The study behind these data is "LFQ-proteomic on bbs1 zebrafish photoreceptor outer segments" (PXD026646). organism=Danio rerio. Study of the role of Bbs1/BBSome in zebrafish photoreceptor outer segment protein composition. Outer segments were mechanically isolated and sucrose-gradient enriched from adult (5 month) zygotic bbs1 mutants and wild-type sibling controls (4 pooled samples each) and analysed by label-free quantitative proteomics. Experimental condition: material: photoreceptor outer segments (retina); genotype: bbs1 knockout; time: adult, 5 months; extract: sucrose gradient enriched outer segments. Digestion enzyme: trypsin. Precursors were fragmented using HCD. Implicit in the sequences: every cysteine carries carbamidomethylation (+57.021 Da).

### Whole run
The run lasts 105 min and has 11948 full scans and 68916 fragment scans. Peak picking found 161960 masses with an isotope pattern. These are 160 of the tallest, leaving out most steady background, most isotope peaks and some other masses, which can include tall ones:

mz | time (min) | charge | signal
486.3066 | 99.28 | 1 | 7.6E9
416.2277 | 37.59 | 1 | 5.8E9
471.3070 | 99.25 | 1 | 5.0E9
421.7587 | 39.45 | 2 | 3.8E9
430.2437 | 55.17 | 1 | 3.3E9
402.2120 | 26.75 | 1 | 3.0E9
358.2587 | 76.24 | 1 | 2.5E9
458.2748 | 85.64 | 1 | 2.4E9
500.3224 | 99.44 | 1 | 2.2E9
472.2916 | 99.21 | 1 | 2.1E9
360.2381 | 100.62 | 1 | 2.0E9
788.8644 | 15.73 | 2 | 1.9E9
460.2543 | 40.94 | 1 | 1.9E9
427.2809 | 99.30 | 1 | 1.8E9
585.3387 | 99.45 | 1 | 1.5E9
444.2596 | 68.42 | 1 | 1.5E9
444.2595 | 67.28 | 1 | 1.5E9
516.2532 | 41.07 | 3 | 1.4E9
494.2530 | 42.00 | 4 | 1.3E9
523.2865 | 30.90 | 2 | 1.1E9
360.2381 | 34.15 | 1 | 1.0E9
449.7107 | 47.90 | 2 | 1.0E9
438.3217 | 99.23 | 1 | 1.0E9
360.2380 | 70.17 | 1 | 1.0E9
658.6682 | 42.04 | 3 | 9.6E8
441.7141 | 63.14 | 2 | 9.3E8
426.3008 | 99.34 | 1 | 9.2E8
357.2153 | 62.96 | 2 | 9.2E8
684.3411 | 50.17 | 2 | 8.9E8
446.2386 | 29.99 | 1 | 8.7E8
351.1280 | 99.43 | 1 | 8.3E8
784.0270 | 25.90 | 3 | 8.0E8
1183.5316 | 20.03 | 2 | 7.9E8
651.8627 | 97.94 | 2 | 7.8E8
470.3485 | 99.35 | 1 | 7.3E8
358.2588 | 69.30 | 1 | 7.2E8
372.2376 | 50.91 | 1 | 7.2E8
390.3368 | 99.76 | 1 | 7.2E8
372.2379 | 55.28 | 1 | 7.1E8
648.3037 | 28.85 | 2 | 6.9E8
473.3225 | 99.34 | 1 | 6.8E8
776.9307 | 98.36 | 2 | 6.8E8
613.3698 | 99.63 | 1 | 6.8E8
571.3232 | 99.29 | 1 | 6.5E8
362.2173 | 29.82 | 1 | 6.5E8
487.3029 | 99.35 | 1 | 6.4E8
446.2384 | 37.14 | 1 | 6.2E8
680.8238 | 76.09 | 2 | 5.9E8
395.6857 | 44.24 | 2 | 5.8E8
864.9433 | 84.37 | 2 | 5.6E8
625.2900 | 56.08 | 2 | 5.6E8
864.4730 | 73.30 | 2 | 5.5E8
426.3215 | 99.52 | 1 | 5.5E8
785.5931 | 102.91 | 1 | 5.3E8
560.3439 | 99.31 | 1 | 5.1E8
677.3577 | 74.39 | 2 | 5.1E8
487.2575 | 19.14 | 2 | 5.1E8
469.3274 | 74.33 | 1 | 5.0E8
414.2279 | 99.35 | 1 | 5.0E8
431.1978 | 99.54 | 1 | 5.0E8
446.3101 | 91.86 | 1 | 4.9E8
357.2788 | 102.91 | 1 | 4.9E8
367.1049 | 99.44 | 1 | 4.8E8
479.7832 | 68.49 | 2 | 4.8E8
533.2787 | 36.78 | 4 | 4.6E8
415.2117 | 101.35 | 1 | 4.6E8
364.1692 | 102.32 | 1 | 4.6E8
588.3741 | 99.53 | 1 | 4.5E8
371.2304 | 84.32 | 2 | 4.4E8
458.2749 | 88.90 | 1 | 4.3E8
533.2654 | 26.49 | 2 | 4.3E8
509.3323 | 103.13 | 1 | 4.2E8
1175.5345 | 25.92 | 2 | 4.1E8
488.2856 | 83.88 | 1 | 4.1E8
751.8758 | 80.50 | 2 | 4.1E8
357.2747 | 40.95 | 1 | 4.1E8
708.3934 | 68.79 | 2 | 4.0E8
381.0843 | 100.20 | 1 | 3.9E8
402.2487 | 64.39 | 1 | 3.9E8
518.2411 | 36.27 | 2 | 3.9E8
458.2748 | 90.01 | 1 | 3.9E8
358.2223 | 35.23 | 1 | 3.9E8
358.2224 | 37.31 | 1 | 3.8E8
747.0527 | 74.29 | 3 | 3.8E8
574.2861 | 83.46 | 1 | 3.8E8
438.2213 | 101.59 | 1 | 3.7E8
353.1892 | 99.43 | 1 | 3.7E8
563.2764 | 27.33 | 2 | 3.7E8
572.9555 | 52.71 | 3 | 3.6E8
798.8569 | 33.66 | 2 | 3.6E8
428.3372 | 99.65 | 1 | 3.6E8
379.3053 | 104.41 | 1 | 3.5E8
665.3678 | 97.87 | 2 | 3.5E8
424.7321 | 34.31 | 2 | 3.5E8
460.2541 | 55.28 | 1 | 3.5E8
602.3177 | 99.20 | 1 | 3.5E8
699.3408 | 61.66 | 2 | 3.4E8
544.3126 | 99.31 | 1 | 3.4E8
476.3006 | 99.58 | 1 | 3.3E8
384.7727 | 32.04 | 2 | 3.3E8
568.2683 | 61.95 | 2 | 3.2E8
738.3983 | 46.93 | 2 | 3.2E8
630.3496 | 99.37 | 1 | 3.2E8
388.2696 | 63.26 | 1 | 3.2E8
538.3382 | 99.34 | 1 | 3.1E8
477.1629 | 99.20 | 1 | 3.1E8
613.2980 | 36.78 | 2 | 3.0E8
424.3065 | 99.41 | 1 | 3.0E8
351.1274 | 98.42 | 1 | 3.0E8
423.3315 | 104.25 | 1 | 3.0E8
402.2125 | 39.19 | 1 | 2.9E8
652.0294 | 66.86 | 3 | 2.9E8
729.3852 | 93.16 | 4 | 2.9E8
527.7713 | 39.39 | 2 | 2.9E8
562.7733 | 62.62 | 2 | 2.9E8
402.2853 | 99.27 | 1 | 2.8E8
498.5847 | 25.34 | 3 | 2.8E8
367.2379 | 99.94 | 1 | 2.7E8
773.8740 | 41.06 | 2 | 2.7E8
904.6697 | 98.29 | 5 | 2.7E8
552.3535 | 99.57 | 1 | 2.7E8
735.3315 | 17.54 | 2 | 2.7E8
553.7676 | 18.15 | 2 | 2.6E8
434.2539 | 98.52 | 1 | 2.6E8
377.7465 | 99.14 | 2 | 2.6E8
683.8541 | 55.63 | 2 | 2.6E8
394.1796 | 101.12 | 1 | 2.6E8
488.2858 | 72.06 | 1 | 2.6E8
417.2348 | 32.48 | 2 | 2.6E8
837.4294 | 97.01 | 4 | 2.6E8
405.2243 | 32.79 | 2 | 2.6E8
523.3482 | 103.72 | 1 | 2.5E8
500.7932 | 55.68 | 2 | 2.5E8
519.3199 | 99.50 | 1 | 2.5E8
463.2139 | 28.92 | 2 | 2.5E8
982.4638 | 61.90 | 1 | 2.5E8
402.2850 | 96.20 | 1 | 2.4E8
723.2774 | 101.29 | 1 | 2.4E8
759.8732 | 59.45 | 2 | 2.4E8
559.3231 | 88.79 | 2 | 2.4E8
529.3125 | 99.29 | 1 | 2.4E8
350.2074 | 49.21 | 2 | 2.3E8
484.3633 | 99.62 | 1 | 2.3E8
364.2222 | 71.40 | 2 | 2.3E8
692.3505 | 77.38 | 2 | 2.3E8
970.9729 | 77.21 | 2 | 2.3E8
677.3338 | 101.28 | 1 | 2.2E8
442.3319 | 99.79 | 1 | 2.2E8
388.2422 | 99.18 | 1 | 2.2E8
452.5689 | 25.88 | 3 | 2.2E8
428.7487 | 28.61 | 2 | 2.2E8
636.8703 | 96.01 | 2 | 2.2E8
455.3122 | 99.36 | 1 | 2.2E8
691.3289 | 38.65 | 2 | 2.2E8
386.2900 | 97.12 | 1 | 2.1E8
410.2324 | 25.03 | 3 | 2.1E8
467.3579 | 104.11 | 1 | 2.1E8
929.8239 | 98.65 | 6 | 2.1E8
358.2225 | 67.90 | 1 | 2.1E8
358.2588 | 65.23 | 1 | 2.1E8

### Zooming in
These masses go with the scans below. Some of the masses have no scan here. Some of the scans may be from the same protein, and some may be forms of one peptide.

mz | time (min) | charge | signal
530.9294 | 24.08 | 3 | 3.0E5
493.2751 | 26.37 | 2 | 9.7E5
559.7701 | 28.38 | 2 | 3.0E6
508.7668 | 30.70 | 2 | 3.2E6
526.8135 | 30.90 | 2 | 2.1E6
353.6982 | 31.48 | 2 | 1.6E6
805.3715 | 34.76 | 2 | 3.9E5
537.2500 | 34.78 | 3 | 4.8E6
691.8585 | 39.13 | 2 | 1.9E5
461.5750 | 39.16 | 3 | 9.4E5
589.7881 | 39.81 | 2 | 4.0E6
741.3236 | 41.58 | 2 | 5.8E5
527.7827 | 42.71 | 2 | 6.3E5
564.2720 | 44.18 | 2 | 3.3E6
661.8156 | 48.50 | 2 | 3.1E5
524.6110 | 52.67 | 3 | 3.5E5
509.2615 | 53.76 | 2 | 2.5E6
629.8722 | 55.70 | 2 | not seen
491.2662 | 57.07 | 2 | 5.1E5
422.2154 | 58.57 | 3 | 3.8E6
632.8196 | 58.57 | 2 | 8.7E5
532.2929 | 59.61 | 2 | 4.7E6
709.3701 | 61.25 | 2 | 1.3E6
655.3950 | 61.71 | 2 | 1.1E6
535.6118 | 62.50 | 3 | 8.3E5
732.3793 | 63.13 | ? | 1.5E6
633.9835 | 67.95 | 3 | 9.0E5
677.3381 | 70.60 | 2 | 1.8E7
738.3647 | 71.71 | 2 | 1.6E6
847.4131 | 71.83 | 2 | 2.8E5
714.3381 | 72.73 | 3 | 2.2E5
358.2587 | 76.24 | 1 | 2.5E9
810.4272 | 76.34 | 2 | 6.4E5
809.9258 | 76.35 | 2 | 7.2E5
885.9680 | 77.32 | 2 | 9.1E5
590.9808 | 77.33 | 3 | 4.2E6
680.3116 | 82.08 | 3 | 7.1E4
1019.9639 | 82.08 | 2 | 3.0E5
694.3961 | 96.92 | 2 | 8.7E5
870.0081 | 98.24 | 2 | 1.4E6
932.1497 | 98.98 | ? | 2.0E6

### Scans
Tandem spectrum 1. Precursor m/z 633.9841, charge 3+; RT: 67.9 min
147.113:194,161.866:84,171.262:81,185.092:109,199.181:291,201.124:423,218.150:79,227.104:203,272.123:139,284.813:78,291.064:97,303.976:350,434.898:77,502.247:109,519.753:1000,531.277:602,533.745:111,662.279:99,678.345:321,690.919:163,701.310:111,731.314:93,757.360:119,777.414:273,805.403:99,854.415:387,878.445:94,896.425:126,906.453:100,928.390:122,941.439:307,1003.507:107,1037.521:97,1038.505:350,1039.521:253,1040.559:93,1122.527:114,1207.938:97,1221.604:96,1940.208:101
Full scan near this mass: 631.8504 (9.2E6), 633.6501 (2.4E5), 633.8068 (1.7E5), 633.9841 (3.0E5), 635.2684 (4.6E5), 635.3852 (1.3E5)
Suggested sequence: GDVLLHCTPEVFPESAK as its M+1 isotope (high)
Fragment ions: y1 147.113, y2 218.150, y5 531.277, y6 678.345, y7 777.414, y8 906.453, y9 1003.507, b3 272.123, b8 896.425, b10 1122.527, b11 1221.604, y2-NH3 201.124, y14-H2O++ 805.403

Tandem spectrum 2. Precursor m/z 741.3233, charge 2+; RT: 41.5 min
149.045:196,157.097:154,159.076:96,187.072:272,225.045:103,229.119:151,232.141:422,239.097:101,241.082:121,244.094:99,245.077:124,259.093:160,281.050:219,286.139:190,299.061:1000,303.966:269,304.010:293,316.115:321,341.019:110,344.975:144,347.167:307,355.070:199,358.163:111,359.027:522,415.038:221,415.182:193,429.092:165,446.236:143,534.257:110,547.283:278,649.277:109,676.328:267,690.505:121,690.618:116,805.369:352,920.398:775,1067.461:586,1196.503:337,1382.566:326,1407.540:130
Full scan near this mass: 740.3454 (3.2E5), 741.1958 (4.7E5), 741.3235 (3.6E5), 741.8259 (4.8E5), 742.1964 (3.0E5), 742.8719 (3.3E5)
Suggested sequence: VGEEFDEETVDGR (high)
Fragment ions: y2 232.141, y3 347.167, y4 446.236, y5 547.283, y6 676.328, y7 805.369, y8 920.398, y9 1067.461, y10 1196.503, y12 1382.566, b2 157.097, b3 286.139, b4 415.182, internal GE-CO 159.076, internal GE 187.072, internal EE-H2O 241.082, internal DE 245.077, internal EE 259.093, internal GEE 316.115

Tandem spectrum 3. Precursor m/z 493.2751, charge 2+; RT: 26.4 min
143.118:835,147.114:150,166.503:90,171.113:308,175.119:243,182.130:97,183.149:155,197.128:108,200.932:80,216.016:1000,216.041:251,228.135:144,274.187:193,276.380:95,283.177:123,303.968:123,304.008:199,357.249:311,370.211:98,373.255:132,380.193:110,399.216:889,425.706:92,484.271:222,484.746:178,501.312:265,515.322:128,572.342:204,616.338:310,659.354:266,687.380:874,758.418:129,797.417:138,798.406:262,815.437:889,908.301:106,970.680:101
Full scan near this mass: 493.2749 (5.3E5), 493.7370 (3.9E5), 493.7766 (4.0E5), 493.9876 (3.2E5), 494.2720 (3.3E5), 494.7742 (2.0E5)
Suggested sequence: AVQADQVVR (high)
Fragment ions: y1 175.119, y2 274.187, y3 373.255, y4 501.312, y5 616.338, y6 687.380, y7 815.437, b2 171.113, b4 370.211, y7-NH3 798.406, y7-H2O++ 399.216, a2 143.118, precursor-H2O++ 484.271, internal VQ 228.135

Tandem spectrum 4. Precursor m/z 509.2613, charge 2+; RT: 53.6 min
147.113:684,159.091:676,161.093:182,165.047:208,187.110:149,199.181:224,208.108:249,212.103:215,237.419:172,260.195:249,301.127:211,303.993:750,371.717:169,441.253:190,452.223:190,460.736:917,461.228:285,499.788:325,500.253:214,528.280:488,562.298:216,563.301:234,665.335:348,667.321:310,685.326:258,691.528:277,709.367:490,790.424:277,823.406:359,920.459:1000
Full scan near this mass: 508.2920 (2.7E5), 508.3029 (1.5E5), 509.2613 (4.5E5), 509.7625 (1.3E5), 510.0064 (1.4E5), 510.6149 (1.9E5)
Suggested sequence: PPNFAGTWK (high)
Fragment ions: y1 147.113, y5 562.298, y6 709.367, y7 823.406, y8 920.459, y8++ 460.736, b7 685.326, y8-NH3++ 452.223, b7-H2O 667.321, precursor-H2O++ 500.253, internal PN 212.103, imm. W 159.091

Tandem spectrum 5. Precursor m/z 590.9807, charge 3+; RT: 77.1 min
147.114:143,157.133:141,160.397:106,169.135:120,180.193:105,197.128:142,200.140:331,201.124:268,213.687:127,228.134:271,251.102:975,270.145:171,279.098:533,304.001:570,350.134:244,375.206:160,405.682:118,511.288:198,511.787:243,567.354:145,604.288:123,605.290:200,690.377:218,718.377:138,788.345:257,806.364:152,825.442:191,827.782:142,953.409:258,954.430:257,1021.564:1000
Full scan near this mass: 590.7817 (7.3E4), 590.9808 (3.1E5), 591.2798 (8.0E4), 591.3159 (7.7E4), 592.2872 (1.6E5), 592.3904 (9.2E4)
Suggested sequence: DYAVSTIPVEEGLHLK (fairly high)
Fragment ions: y1 147.114, y5 567.354, y7 825.442, y9 1021.564, y9++ 511.288, b2 279.098, b3 350.134, a2 251.102, internal PV-CO 169.135, internal PV 197.128, y9++ isotope 511.787

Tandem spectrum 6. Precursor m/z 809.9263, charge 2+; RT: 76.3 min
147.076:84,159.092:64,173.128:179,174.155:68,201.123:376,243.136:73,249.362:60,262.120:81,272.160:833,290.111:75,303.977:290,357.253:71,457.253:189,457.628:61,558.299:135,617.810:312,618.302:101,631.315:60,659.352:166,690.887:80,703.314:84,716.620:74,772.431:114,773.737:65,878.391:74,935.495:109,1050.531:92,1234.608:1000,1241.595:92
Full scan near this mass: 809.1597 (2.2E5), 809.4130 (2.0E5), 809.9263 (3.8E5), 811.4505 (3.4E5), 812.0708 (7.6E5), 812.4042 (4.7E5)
Suggested sequence: SLALPSDYLTTPANR (high)
Fragment ions: y4 457.253, y5 558.299, y6 659.352, y7 772.431, y8 935.495, y9 1050.531, y11 1234.608, y11++ 617.810, b2 201.123, b3 272.160, a2 173.128

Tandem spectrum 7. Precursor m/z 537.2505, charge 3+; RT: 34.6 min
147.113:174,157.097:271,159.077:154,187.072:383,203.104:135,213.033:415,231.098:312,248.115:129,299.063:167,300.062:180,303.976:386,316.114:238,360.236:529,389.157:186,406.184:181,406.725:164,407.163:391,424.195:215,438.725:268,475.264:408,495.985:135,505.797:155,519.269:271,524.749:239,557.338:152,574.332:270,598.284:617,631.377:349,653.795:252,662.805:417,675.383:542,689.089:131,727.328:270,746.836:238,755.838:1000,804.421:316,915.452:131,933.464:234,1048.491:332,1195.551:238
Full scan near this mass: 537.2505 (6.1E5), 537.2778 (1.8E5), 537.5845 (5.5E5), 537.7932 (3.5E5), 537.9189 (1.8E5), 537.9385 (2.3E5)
Against scan 2, this peptide measures about 128.10 Da heavier. Shared peaks include that scan's b2. Moved by the same mass: that scan's y2 to 360.236 (y3 here), y3 to 475.264 (y4 here), y4 to 574.332 (y5 here), y5 to 675.383 (y6 here), y6 to 804.421 (y7 here).
Suggested sequence: VGEEFDEETVDGRK (high)
Fragment ions: y1 147.113, y3 360.236, y4 475.264, y5 574.332, y6 675.383, y7 804.421, y8 933.464, y9 1048.491, y9++ 524.749, y10 1195.551, y10++ 598.284, y11++ 662.805, y12++ 727.328, y13++ 755.838, b2 157.097, y8-H2O 915.452, y11-H2O++ 653.795, y13-H2O++ 746.836, internal GE-CO 159.077, internal GE 187.072, internal ET-CO 203.104, internal ET 231.098, internal GEE 316.114

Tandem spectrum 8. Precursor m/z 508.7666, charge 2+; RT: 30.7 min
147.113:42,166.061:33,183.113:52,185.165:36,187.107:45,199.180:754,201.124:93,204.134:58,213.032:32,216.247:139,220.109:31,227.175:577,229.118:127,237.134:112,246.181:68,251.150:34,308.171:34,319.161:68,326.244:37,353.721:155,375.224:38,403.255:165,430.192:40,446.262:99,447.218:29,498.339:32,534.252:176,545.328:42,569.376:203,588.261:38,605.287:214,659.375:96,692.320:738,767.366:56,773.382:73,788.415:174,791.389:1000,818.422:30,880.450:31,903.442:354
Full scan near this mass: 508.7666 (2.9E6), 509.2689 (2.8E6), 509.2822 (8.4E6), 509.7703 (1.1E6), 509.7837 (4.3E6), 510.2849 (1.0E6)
Suggested sequence: IDENVAEVK (high)
Fragment ions: y1 147.113, y2 246.181, y3 375.224, y4 446.262, y5 545.328, y6 659.375, y7 788.415, y8 903.442, b2 229.118, a2 201.124

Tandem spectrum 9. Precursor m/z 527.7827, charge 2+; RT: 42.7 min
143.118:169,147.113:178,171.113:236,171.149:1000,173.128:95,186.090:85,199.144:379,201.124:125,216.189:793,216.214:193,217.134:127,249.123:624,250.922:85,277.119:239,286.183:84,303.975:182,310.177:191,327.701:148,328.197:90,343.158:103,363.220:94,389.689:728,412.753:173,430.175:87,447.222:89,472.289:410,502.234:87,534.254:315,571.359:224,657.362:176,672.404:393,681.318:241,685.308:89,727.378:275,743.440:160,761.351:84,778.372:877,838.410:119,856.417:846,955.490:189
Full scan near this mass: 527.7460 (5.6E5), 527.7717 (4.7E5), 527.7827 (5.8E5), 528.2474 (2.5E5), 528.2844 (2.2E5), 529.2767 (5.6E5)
Suggested sequence: VVEGNFVYK (fairly high)
Fragment ions: y1 147.113, y2 310.177, y6 727.378, y7 856.417, y8 955.490, b2 199.144, y7-H2O 838.410, a2 171.149

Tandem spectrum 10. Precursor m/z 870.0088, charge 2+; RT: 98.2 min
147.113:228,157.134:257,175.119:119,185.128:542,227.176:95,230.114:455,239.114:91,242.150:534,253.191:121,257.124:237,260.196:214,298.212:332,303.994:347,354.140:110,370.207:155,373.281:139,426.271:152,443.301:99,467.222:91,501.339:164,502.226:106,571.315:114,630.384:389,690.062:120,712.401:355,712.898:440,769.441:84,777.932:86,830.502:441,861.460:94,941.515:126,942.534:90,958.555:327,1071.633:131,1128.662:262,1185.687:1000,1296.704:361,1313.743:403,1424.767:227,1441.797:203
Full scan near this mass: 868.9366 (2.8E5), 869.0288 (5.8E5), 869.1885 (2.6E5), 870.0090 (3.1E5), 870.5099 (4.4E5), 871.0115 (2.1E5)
Suggested sequence: ALIQQGGLQSIEQLIK (high)
Fragment ions: y1 147.113, y2 260.196, y3 373.281, y4 501.339, y5 630.384, y7 830.502, y8 958.555, y9 1071.633, y10 1128.662, y11 1185.687, y12 1313.743, y13 1441.797, b2 185.128, b3 298.212, b4 426.271, y12-NH3 1296.704, y13-NH3 1424.767, y13-H2O++ 712.401, y13-NH3++ 712.898, a2 157.134, internal LI 227.176, internal IQ 242.150, internal QQ 257.124, internal IQQ 370.207

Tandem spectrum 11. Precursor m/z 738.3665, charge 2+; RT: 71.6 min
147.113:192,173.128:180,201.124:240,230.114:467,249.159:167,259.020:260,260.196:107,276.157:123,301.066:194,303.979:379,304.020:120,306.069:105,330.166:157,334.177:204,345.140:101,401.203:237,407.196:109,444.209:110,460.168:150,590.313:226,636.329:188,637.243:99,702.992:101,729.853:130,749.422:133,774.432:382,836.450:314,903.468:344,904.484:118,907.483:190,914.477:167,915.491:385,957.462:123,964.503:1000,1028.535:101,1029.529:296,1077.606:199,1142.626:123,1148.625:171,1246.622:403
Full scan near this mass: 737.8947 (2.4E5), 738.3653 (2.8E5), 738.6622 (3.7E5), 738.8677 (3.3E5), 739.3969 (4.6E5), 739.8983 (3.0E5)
Suggested sequence: TQDDLEALTNDIK (high)
Fragment ions: y1 147.113, y2 260.196, y5 590.313, y7 774.432, y8 903.468, y11 1246.622, b2 230.114, b3 345.140, b4 460.168, precursor-NH3++ 729.853, internal LTND 444.209

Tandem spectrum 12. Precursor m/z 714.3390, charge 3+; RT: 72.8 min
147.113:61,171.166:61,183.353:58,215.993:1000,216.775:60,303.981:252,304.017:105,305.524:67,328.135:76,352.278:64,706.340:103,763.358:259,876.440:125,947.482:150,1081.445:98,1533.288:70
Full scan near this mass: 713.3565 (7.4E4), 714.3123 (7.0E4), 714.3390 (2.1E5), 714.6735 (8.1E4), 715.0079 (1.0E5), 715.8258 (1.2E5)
Suggested sequence: SFCSM(+15.99)AGPNLIAIGSSDAAQK (fairly high)
Fragment ions: y1 147.113, y7 706.340, y8 763.358, y9 876.440, y10 947.482, b10 1081.445

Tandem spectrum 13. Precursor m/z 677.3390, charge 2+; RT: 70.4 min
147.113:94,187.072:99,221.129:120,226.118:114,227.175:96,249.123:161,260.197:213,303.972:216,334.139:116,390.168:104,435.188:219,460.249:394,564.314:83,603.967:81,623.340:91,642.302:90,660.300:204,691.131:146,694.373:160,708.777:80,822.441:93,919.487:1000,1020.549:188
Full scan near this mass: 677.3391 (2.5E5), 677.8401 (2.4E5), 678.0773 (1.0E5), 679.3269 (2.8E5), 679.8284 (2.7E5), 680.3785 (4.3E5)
Suggested sequence: no reliable match

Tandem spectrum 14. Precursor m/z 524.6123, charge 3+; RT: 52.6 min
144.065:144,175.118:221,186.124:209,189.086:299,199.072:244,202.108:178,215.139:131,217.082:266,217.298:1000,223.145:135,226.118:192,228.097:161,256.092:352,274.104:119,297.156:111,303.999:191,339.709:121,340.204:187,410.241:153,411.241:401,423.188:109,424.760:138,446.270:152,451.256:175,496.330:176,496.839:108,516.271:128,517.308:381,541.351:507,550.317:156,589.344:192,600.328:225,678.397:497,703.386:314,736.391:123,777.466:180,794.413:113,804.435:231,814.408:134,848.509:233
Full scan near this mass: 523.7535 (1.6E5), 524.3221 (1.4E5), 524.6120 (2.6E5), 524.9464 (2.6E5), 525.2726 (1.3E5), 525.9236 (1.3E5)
Suggested sequence: DTGVTSYAVHPGIVR (high)
Fragment ions: y1 175.118, y5 541.351, y6 678.397, y6++ 339.709, y7 777.466, y8 848.509, y8++ 424.760, y11++ 600.328, b2 217.082, b3 274.104, b2-H2O 199.072, b3-H2O 256.092, a2 189.086, internal TSYA 423.188

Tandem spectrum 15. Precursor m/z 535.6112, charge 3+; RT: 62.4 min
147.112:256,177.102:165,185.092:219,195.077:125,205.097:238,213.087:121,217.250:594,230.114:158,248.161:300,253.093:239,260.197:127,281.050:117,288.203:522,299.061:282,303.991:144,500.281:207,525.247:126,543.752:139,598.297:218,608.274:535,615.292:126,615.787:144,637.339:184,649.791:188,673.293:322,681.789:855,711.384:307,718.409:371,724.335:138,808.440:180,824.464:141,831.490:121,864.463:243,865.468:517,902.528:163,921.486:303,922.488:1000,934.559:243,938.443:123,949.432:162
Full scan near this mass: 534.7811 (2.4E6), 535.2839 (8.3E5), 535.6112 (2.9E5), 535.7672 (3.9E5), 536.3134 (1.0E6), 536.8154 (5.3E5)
Suggested sequence: TQDDLEALTNDIKK as its M+1 isotope (fairly high)
Fragment ions: y1 147.112, y6 718.409, y7 831.490, y8 902.528, b2 230.114, b2-NH3 213.087

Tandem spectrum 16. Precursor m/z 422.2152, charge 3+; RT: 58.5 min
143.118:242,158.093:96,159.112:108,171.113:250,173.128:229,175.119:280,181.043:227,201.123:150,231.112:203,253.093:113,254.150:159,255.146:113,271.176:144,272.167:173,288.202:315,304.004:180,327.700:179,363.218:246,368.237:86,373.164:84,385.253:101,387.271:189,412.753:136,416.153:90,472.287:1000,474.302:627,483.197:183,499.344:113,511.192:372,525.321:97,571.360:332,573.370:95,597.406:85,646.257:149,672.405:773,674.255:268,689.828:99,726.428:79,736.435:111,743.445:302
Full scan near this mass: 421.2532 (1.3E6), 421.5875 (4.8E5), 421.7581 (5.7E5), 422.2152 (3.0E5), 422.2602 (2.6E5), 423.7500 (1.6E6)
Suggested sequence: EFDHYVSVLR (high)
Fragment ions: y1 175.119, y2 288.202, y3 387.271, y4 474.302, y5 573.370, y6 736.435, y1-NH3 158.093, y2-NH3 271.176, b4-H2O 511.192, b5-H2O 674.255, internal DHY 416.153
Probable co-eluting peptide: VATVSLPR [z=2] - b2 171.113, y3 385.253, y4 472.287, y6 672.405, y7 743.445

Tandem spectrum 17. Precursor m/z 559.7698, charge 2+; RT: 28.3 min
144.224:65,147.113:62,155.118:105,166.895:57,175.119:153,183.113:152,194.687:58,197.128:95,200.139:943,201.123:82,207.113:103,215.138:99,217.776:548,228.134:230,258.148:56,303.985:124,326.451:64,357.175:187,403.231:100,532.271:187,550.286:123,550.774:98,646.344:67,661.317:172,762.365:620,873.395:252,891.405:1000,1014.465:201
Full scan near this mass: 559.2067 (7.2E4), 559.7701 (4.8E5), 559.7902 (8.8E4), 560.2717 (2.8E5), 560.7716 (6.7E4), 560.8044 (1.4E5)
Suggested sequence: NLETEEVER (high)
Fragment ions: y1 175.119, y3 403.231, y4 532.271, y5 661.317, y6 762.365, y7 891.405, b2 228.134, b3 357.175, y7-H2O 873.395, a2 200.139

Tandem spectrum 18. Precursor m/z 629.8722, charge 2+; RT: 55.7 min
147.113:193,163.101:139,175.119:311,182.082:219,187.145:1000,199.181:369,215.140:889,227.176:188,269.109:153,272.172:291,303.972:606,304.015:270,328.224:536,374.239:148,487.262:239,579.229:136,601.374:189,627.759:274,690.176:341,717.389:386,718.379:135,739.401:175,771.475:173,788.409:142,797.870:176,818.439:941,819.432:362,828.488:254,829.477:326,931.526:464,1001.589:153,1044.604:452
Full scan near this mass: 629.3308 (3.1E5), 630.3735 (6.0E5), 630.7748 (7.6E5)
Suggested sequence: TIIITGANTGIGK (high)
Fragment ions: y1 147.113, y4 374.239, y8 717.389, y9 818.439, y10 931.526, y11 1044.604, b2 215.140, b3 328.224, a2 187.145, internal II-CO 199.181, internal II 227.176

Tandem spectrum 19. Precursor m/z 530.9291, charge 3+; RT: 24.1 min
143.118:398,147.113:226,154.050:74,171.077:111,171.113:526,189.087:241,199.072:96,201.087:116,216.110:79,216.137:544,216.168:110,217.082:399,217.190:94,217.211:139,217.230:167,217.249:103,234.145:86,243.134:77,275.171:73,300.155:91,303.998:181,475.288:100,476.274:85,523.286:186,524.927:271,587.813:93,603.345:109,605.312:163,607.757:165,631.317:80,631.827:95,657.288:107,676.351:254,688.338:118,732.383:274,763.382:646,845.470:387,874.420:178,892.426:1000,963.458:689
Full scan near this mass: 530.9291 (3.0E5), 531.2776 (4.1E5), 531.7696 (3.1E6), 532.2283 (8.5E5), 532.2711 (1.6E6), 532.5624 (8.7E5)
Suggested sequence: QSNSEANTREDVLK (fairly high)
Fragment ions: y1 147.113, y5 603.345, y9++ 523.286, y10++ 587.813, y11++ 631.317, y12++ 688.338, b2-NH3 199.072, b11-H2O++ 607.757, b12-H2O++ 657.288, precursor-H2O+++ 524.927
Probable co-eluting peptide: VAESAEELSK [z=2] - b2 171.113, y2 234.145, b3 300.155, y4 476.274, y5 605.312, y6 676.351, y7 763.382, y8 892.426, y9 963.458

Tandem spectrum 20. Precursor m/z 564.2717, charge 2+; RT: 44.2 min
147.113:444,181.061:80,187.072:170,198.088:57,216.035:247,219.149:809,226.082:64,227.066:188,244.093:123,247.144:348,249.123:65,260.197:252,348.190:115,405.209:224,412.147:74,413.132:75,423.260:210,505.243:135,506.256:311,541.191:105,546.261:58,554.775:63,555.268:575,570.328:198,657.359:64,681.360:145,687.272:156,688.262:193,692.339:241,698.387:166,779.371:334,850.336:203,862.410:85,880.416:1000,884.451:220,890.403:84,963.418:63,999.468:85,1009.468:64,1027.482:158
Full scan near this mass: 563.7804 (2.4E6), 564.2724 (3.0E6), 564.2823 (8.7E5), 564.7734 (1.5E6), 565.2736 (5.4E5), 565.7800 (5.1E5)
Suggested sequence: QDGEQFYIK (high)
Fragment ions: y1 147.113, y2 260.197, y3 423.260, y4 570.328, y5 698.387, y7 884.451, b2 244.093, y5-NH3 681.360, y6-H2O++ 405.209, b2-H2O 226.082, b2-NH3 227.066, b4-H2O 412.147, b4-NH3 413.132, b5-NH3 541.191, b6-H2O 687.272, b6-NH3 688.262, b7-H2O 850.336, b8-H2O 963.418, precursor-H2O++ 555.268, internal GE 187.072

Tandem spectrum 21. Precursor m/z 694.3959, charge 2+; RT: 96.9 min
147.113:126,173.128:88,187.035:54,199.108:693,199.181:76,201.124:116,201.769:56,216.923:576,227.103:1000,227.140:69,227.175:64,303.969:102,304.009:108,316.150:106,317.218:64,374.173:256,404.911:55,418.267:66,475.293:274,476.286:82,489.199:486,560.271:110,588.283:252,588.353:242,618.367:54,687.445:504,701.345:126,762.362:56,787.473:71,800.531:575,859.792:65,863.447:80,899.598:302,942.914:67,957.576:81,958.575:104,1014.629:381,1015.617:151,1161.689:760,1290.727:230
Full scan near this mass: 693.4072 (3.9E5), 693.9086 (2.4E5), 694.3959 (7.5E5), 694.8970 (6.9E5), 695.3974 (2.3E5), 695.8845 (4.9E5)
Suggested sequence: PEFDVIVLGTGLK (high)
Fragment ions: y1 147.113, y3 317.218, y4 418.267, y5 475.293, y7 687.445, y8 800.531, y9 899.598, y10 1014.629, y11 1161.689, y12 1290.727, b2 227.103, b3 374.173, b4 489.199, b6 701.345, a2 199.108

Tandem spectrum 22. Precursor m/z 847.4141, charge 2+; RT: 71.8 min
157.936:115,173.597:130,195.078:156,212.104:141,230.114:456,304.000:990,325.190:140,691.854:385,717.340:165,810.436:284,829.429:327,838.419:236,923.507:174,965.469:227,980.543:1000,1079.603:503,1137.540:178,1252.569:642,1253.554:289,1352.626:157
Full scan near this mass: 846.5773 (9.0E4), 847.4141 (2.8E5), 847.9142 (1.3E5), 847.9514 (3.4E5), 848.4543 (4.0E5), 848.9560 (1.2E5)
Suggested sequence: QTLVDGDGPVTYWSR (fairly high)
Fragment ions: y8 965.469, y10 1137.540, y11 1252.569, b2 230.114, b2-H2O 212.104, b3-H2O 325.190, precursor-H2O++ 838.419

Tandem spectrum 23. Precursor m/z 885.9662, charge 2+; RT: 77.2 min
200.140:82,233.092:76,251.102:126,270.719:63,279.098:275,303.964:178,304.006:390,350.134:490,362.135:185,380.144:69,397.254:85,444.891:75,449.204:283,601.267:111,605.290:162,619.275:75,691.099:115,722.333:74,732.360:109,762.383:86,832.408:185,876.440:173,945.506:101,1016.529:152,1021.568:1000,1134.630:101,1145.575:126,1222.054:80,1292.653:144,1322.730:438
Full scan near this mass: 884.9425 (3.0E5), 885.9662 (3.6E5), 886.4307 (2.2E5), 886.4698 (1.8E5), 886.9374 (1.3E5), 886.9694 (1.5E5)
The same neutral mass as scan 5, at another charge and at about the same time. The peaks in common include that scan's b2, b3 and y9.
Suggested sequence: DYAVSTIPVEEGLHLK (fairly high)
Fragment ions: y3 397.254, y9 1021.568, y12 1322.730, b2 279.098, b3 350.134, b4 449.204, b6-H2O 619.275, b7-H2O 732.360, a2 251.102
Probable co-eluting peptide: YSEVFEAINITNNEK [z=2] - b3 380.144, y5 605.290, y10 1145.575, y11 1292.653

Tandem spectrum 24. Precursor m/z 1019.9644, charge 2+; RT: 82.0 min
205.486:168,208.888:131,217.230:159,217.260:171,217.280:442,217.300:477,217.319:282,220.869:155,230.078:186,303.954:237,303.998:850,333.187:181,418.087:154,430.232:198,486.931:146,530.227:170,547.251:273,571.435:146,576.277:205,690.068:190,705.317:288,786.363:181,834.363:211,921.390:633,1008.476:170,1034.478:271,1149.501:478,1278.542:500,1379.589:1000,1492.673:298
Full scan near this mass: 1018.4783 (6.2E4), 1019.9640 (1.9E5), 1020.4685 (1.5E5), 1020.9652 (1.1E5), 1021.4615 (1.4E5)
Suggested sequence: LGFNDLTEDLSEENEARS (high)
Fragment ions: y3 333.187, y5 576.277, y6 705.317, y7 834.363, y8 921.390, y9 1034.478, y10 1149.501, y11 1278.542, y12 1379.589, y13 1492.673, b5 547.251, b5-NH3 530.227, internal ND 230.078

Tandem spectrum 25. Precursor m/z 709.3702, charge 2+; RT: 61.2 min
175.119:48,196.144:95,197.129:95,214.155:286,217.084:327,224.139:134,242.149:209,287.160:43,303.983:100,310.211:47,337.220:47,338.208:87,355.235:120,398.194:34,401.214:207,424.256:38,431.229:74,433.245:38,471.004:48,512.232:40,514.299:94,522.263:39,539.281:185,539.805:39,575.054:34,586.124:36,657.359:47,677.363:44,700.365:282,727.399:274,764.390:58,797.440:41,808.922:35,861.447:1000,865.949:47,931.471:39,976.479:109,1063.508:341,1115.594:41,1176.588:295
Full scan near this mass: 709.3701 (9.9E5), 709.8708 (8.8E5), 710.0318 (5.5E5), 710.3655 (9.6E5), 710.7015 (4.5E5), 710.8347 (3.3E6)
Suggested sequence: QLISDPSYLPER (high)
Fragment ions: y1 175.119, y3 401.214, y4 514.299, y5 677.363, y6 764.390, y7 861.447, y7++ 431.229, y8 976.479, y9 1063.508, y10 1176.588, b2 242.149, b3 355.235, b2-H2O 224.139, b3-H2O 337.220, b3-NH3 338.208, b4-H2O 424.256, b5-H2O 539.281, a2 214.155, precursor-H2O++ 700.365

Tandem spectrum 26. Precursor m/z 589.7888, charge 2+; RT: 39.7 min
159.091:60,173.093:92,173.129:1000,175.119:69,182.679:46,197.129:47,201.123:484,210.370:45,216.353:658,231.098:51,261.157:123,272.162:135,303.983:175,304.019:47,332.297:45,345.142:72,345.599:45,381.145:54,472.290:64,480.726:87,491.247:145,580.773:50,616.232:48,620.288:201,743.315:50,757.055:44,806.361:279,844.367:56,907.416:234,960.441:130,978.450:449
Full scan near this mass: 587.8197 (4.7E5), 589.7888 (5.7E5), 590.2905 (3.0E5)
Suggested sequence: SLATWETENK (high)
Fragment ions: y2 261.157, y4 491.247, y5 620.288, y6 806.361, y7 907.416, y8 978.450, b2 201.123, b3 272.162, y8-H2O 960.441, y8-H2O++ 480.726, a2 173.129, precursor-H2O++ 580.773, internal AT 173.093, internal ET 231.098, internal TEN 345.142, imm. W 159.091

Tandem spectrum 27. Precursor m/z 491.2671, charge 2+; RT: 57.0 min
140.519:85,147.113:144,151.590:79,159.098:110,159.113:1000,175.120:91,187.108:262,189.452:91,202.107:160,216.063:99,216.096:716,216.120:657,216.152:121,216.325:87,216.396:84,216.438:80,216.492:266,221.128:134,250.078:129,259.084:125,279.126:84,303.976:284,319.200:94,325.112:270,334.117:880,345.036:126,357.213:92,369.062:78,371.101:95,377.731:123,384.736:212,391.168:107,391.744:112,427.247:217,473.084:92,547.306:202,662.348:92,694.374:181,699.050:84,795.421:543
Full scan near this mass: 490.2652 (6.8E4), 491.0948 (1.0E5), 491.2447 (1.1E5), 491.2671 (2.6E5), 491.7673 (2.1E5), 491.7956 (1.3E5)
Suggested sequence: SVTFDLTAK (high)
Fragment ions: y1 147.113, y3 319.200, y5 547.306, y6 694.374, y7 795.421, b2 187.108, a2 159.113

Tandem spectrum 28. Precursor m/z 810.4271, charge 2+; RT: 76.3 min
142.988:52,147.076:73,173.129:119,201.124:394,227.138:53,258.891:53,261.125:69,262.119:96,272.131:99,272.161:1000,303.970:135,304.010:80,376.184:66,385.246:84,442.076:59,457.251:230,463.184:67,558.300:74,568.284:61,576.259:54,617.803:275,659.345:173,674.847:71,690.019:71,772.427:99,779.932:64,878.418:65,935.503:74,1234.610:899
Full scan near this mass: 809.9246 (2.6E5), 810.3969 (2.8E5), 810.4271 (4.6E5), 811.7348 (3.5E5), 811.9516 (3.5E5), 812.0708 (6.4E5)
Suggested sequence: SLALPSDYLTTPANR as its M+1 isotope (high)
Fragment ions: y4 457.251, y5 558.300, y6 659.345, y7 772.427, y8 935.503, y11 1234.610, y11++ 617.803, b2 201.124, b3 272.161, b4 385.246, y2-NH3 272.131, a2 173.129, internal PSDY 463.184

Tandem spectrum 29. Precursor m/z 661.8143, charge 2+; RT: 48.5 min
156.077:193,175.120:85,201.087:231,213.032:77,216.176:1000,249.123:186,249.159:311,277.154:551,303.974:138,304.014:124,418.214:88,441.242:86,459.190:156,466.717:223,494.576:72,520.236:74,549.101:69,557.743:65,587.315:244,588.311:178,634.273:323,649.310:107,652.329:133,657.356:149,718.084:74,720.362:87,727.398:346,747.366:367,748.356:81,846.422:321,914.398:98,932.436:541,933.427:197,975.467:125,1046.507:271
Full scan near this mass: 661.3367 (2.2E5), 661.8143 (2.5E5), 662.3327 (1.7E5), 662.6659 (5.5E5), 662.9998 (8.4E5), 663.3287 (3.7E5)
Suggested sequence: EFAEVINSEER (high)
Fragment ions: y1 175.120, y4 520.236, y5 634.273, y6 747.366, y7 846.422, y8 975.467, y9 1046.507, b4-H2O 459.190, a2 249.123

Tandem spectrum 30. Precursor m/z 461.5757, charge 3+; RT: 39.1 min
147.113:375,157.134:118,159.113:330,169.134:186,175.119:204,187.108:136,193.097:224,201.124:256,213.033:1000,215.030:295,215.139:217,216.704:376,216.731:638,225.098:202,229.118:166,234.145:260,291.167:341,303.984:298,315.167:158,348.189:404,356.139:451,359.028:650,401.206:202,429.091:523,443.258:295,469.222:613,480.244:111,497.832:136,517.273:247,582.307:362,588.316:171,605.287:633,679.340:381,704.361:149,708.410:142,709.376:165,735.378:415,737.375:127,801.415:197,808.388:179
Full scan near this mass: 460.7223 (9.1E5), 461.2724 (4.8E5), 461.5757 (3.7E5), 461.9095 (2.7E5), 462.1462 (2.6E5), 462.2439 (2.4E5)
Suggested sequence: SHMLIPVSNQEK (high)
Fragment ions: y1 147.113, y5 605.287, y6 704.361, y7 801.415, y7++ 401.206, b2 225.098, b3 356.139, b4 469.222, b5 582.307

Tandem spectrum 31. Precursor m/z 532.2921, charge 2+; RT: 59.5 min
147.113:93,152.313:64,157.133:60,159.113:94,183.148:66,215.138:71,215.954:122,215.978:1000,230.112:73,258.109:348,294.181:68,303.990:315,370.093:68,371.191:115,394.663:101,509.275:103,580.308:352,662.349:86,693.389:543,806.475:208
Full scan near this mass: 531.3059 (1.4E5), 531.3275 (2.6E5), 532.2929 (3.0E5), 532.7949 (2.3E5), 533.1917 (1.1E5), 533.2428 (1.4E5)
Suggested sequence: GAEILANTFK (high)
Fragment ions: y1 147.113, y2 294.181, y4 509.275, y5 580.308, y6 693.389, y7 806.475, b3 258.109, b4 371.191, a3 230.112

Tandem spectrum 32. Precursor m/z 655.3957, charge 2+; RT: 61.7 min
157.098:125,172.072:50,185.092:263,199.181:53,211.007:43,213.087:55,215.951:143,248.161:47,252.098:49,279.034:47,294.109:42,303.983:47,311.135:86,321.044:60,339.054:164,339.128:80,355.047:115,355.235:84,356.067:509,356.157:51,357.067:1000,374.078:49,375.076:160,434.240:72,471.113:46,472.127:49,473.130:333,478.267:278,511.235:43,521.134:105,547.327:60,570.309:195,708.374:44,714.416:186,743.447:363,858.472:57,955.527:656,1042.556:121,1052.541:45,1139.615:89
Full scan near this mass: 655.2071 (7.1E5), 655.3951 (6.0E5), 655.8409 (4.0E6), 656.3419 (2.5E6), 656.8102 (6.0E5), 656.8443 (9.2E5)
Suggested sequence: LLQLQPSVVQGK (low)
Fragment ions: y7 714.416, b3 355.235, a2 199.181

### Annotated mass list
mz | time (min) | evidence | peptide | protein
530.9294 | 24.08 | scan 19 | QSNSEANTREDVLK | pdcd6ip
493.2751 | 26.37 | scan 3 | AVQADQVVR | pdcd6ip
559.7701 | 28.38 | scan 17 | NLETEEVER | stx3b
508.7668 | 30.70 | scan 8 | IDENVAEVK | stx3b
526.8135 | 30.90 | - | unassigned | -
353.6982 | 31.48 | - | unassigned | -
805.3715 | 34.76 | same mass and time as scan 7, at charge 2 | VGEEFDEETVDGRK | crabp1a
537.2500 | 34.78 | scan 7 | VGEEFDEETVDGRK | crabp1a
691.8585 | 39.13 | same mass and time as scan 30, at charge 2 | SHMLIPVSNQEK | ddah1
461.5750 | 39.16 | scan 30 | SHMLIPVSNQEK | ddah1
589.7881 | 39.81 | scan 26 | SLATWETENK | crabp1a
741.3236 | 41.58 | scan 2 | VGEEFDEETVDGR | crabp1a
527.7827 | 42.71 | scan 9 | VVEGNFVYK | Rab GDP dissociation inhibitor (A0A0R4IED7)
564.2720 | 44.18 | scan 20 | QDGEQFYIK | crabp1a
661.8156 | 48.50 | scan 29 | EFAEVINSEER | si:dkey-94e7.2
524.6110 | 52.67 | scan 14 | DTGVTSYAVHPGIVR | si:dkey-94e7.2
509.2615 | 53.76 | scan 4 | PPNFAGTWK | crabp1a
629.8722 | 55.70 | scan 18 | TIIITGANTGIGK | si:dkey-94e7.2
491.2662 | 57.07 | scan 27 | SVTFDLTAK | pdcd6ip
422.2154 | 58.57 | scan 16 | EFDHYVSVLR | ddah1
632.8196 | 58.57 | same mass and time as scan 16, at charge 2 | EFDHYVSVLR | ddah1
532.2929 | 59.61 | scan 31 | GAEILANTFK | ddah1
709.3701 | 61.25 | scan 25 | QLISDPSYLPER | Rab GDP dissociation inhibitor (A0A0R4IED7)
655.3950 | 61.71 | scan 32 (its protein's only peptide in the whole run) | LLQLQPSVVQGK (uncertain) | lancl1, if the peptide is right (rests on one peptide)
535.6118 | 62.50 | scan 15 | TQDDLEALTNDIKK as its M+1 isotope | stx3b
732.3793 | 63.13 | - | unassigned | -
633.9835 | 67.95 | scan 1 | GDVLLHCTPEVFPESAK as its M+1 isotope | ddah1
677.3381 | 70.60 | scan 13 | unassigned | -
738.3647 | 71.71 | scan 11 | TQDDLEALTNDIK | stx3b
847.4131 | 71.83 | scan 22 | QTLVDGDGPVTYWSR | crabp1a
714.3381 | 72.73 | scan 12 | SFCSM(+15.99)AGPNLIAIGSSDAAQK | ddah1
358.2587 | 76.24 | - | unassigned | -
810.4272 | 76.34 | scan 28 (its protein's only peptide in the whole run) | SLALPSDYLTTPANR as its M+1 isotope | acbd5a (rests on one peptide)
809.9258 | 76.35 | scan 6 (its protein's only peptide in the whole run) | SLALPSDYLTTPANR | acbd5a (rests on one peptide)
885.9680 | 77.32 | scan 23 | DYAVSTIPVEEGLHLK | ddah1
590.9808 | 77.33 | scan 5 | DYAVSTIPVEEGLHLK | ddah1
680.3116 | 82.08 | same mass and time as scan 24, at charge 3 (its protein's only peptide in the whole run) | LGFNDLTEDLSEENEARS | cox19 (rests on one peptide)
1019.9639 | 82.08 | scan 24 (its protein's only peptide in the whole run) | LGFNDLTEDLSEENEARS | cox19 (rests on one peptide)
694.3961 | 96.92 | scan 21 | PEFDVIVLGTGLK | Rab GDP dissociation inhibitor (A0A0R4IED7)
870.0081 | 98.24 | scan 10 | ALIQQGGLQSIEQLIK | pdcd6ip
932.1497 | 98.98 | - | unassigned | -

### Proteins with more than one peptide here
- Scans 1, 5, 12, 16, 23, 30 and 31: 6 peptides of N(G),N(G)-dimethylarginine dimethylaminohydrolase 1 (ddah1, Q6NUW4). These scans cover residues 29-38, 133-179, 214-230 and 237-248 of its 264 residues.
- Scans 2, 4, 7, 20, 22 and 26: 6 peptides of Cellular retinoic acid-binding protein (crabp1a, Q7T0F4). These scans cover residues 2-10, 47-55, 69-82, 85-94 and 99-113 of its 138 residues.
- Scans 3, 10, 19 and 27: 4 peptides of Programmed cell death 6-interacting protein (pdcd6ip, A0A8M2B6D5). These scans cover residues 425-440, 504-512, 577-585 and 643-656 of its 871 residues.
- Scans 8, 11, 15 and 17: 4 peptides of Syntaxin-3 (stx3b, A0A8M9QP33). These scans cover residues 46-54, 70-83 and 98-106 of its 285 residues.
- Scans 9, 21 and 25: 3 peptides of Rab GDP dissociation inhibitor (zgc:112334, A0A0R4IED7). These scans cover residues 2-14, 102-110 and 277-288 of its 441 residues.
- Scans 14, 18 and 29: 3 peptides of NADP-retinol dehydrogenase (si:dkey-94e7.2, A0A8M6Z277). These scans cover residues 26-38, 92-102 and 205-219 of its 302 residues.